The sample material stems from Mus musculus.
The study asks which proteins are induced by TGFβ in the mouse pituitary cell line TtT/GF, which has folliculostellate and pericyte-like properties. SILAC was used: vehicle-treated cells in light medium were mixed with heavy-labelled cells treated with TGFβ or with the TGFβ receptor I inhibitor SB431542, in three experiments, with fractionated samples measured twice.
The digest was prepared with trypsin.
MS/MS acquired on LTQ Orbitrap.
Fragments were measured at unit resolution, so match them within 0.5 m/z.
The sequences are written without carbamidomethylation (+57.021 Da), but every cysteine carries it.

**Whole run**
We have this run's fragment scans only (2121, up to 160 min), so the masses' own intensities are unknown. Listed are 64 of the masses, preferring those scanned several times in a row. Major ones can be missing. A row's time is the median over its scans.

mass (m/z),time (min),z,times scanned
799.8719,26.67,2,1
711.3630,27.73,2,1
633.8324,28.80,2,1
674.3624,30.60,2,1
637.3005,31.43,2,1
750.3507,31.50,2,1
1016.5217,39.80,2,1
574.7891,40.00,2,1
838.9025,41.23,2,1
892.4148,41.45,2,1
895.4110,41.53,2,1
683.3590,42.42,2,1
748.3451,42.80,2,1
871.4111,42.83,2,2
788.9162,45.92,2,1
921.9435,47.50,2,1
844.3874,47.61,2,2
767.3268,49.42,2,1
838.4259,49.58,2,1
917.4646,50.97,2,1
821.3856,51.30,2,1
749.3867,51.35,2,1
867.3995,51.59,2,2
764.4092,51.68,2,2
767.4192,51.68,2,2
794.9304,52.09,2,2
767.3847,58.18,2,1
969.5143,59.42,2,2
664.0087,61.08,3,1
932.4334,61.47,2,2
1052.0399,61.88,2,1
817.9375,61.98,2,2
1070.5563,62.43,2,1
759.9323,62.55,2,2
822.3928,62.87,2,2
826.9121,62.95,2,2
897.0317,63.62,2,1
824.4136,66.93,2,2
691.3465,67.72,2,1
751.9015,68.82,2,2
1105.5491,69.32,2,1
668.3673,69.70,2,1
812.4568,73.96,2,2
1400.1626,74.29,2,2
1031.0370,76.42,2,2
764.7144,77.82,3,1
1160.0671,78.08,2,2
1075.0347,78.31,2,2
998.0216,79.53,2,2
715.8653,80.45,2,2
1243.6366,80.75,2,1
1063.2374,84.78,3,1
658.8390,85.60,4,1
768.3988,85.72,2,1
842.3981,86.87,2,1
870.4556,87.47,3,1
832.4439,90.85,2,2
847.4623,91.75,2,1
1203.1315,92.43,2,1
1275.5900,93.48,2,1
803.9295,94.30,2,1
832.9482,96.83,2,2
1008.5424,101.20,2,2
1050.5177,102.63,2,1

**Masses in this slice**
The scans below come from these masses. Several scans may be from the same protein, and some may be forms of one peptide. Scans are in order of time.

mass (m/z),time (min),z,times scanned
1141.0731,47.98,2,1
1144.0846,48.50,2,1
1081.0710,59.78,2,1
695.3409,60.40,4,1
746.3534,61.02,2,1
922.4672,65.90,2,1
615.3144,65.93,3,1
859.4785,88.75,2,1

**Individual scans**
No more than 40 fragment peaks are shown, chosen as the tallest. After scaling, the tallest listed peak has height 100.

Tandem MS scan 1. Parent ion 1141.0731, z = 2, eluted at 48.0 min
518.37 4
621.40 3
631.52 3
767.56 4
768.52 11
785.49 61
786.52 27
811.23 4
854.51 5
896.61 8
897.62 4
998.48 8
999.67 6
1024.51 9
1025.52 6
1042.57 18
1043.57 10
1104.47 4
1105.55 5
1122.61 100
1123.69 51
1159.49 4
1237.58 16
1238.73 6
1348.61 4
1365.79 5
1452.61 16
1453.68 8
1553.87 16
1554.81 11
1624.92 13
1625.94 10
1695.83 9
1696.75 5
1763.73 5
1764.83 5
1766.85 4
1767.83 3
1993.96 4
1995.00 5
First choice: VTTAAAAAATSQDPEQHLTELR, probability 0.99
Interpreted peaks:
518.37 → y4+
631.52 → y5+
768.52 → y6+
896.61 → y7+
1122.61 → y9+
1237.58 → y10+
1365.79 → y11+
1452.61 → y12+
1553.87 → y13+
1624.92 → y14+
1695.83 → y15+
1766.85 → y16+
1159.49 → b13+
1763.73 → b18+
1993.96 → b20+
1104.47 → y9-H2O+
1105.55 → y9-NH3+
1348.61 → y11-NH3+
897.62 → y7+ iso1
1123.69 → y9+ iso1
1453.68 → y12+ iso1
1554.81 → y13+ iso1
1625.94 → y14+ iso1
1696.75 → y15+ iso1
1764.83 → b18+ iso1
1767.83 → y16+ iso1
1995.00 → b20+ iso1

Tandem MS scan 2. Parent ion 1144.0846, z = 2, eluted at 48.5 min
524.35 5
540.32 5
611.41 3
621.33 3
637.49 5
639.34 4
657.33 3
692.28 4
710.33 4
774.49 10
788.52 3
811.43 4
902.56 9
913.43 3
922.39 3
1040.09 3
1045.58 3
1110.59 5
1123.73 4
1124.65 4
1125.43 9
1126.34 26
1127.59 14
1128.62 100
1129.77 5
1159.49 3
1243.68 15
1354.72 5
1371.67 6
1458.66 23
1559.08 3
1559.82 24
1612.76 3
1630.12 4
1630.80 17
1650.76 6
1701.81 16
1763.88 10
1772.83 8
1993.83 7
Against scan 1, this peptide measures about 6.02 Da heavier. Recurring here: scan 1's b13+, b18+ and b20+. Shifted by that mass: scan 1's y4+ to 524.35, y5+ to 637.49, y6+ to 774.49, y7+ to 902.56, y9+ to 1128.62.
First choice: VTTAAAAAATSQDPEQHLTELR[Label:13C(6)], probability 0.99
Interpreted peaks:
524.35 → y4+
637.49 → y5+
774.49 → y6+
902.56 → y7+
1128.62 → y9+
1243.68 → y10+
1371.67 → y11+
1458.66 → y12+
1559.82 → y13+
1630.80 → y14+
1701.81 → y15+
1772.83 → y16+
922.39 → y17++
657.33 → b8+
1159.49 → b13+
1650.76 → b17+
1763.88 → b18+
1993.83 → b20+
1110.59 → y9-H2O+
1354.72 → y11-NH3+
1612.76 → y14-H2O+
913.43 → y17-H2O++
639.34 → b8-H2O+
710.33 → b9-H2O+
811.43 → b10-H2O+
1129.77 → y9+ iso1

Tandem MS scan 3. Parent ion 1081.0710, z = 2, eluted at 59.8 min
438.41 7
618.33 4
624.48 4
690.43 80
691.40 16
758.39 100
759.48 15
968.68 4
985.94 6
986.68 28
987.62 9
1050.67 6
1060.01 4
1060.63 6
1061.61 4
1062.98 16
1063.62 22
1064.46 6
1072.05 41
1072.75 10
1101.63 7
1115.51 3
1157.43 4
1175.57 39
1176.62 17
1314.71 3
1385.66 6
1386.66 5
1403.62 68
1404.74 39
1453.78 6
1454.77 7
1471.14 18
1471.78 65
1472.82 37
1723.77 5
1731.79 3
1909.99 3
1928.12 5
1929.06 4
First choice: AR[Label:13C(6)]PFPDGLAEDIDK[Label:13C(6)]GEVSAR[Label:13C(6)], probability 0.90
Interpreted peaks:
438.41 → y4+
624.48 → y6+
758.39 → y7+
986.68 → y9+
1101.63 → y10+
1471.78 → y14+
1928.12 → y18+
690.43 → b6+
1060.63 → b10+
1175.57 → b11+
1403.62 → b13+
1723.77 → b16+
968.68 → y9-H2O+
1453.78 → y14-H2O+
1454.77 → y14-NH3+
1157.43 → b11-H2O+
1385.66 → b13-H2O+
1072.05 → prec-H2O++
691.40 → b6+ iso1
759.48 → y7+ iso1
987.62 → y9+ iso1
1061.61 → b10+ iso1
1176.62 → b11+ iso1
1404.74 → b13+ iso1
1472.82 → y14+ iso1
1929.06 → y18+ iso1

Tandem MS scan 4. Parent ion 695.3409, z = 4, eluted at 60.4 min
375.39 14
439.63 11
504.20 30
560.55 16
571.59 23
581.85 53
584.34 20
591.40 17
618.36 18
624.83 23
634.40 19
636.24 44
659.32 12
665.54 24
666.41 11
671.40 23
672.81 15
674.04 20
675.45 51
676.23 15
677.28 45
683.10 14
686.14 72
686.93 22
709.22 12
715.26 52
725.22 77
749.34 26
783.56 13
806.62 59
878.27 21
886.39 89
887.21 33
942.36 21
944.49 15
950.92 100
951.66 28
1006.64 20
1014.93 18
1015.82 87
First choice: none found

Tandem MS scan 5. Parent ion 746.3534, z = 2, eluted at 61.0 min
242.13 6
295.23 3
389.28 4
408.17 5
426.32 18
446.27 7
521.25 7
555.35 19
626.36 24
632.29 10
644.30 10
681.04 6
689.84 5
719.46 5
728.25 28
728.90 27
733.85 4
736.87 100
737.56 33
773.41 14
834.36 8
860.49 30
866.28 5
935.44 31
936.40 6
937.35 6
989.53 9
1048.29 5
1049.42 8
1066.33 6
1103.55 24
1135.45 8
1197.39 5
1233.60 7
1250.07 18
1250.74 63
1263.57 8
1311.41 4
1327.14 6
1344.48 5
First choice: IQFNESFAEMNR[Label:13C(6)], probability 0.99
Interpreted peaks:
295.23 → y2+
426.32 → y3+
555.35 → y4+
626.36 → y5+
773.41 → y6+
860.49 → y7+
989.53 → y8+
1103.55 → y9+
1250.74 → y10+
689.84 → y11++
242.13 → b2+
389.28 → b3+
632.29 → b5+
719.46 → b6+
1233.60 → y10-NH3+
681.04 → y11-H2O++
1049.42 → b9-NH3+
736.87 → prec-H2O++

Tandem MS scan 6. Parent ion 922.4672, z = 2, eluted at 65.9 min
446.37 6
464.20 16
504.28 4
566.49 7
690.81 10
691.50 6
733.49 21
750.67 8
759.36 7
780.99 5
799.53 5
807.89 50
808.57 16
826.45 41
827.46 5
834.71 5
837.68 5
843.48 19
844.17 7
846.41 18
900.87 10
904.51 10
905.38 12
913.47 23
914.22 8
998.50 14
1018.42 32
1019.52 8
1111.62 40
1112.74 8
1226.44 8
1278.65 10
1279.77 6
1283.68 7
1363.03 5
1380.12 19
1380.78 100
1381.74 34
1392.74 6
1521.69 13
First choice: SAAPHPGDIGDFINEGLK[Label:13C(6)], probability 0.99
Interpreted peaks:
566.49 → y5+
826.45 → y7+
998.50 → y9+
1111.62 → y10+
1283.68 → y12+
1380.78 → y13+
690.81 → y13++
759.36 → y14++
807.89 → y15++
843.48 → y16++
464.20 → b5+
733.49 → b8+
846.41 → b9+
1018.42 → b11+
1278.65 → b13+
1392.74 → b14+
1521.69 → b15+
913.47 → prec-H2O++
827.46 → y7+ iso1
1019.52 → b11+ iso1
1112.74 → y10+ iso1
1279.77 → b13+ iso1
1381.74 → y13+ iso1

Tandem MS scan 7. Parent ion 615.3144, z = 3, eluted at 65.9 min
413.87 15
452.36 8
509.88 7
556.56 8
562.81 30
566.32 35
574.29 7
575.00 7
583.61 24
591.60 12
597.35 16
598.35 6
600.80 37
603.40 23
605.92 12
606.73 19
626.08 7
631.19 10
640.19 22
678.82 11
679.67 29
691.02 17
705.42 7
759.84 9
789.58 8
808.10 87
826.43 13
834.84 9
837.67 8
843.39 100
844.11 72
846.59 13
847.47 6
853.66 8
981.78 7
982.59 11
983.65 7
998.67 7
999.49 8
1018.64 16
The same neutral mass as scan 6, at another charge and at about the same time. Recurring here: that scan's b11+, y5+, y7+, y9+, y13++, y14++, y15++ and y16++.
First choice: SAAPHPGDIGDFINEGLK[Label:13C(6)], probability 0.99
Interpreted peaks:
566.32 → y5+
679.67 → y6+
826.43 → y7+
413.87 → y7++
998.67 → y9+
556.56 → y10++
691.02 → y13++
759.84 → y14++
808.10 → y15++
843.39 → y16++
562.81 → y16+++
1018.64 → b11+
509.88 → b11++
583.61 → b12++
640.19 → b13++
631.19 → b13-H2O++
837.67 → b17-H2O++
846.59 → b9+ or b17++

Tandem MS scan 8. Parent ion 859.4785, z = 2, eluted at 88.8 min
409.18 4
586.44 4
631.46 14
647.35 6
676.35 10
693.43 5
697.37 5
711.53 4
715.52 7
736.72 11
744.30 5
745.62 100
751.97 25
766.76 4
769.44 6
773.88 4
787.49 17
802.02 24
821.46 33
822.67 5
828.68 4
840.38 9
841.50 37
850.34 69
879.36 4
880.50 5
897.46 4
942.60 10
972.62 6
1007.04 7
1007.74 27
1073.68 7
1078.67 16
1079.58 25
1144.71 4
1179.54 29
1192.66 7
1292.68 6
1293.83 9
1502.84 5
First choice: QSPLITAWPEELISK[Label:13C(6)], probability 0.90
Interpreted peaks:
821.46 → y7+
1007.74 → y8+
1078.67 → y9+
1179.54 → y10+
1292.68 → y11+
1502.84 → y13+
751.97 → y13++
711.53 → b7+
897.46 → b8+
409.18 → b4-NH3+
693.43 → b7-H2O+
879.36 → b8-H2O+
880.50 → b8-NH3+
850.34 → prec-H2O++

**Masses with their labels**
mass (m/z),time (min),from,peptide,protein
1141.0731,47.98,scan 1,VTTAAAAAATSQDPEQHLTELR,Cops7a
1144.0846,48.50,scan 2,VTTAAAAAATSQDPEQHLTELR[Label:13C(6)],Cops7a
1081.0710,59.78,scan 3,AR[Label:13C(6)]PFPDGLAEDIDK[Label:13C(6)]GEVSAR[Label:13C(6)],Eef2
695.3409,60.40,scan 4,unknown,-
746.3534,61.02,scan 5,IQFNESFAEMNR[Label:13C(6)],Cox4i1
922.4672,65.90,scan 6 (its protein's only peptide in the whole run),SAAPHPGDIGDFINEGLK[Label:13C(6)],Cdh2 (rests on one peptide)
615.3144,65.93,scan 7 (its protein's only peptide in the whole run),SAAPHPGDIGDFINEGLK[Label:13C(6)],Cdh2 (rests on one peptide)
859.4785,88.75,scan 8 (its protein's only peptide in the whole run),QSPLITAWPEELISK[Label:13C(6)],H6pd (rests on one peptide)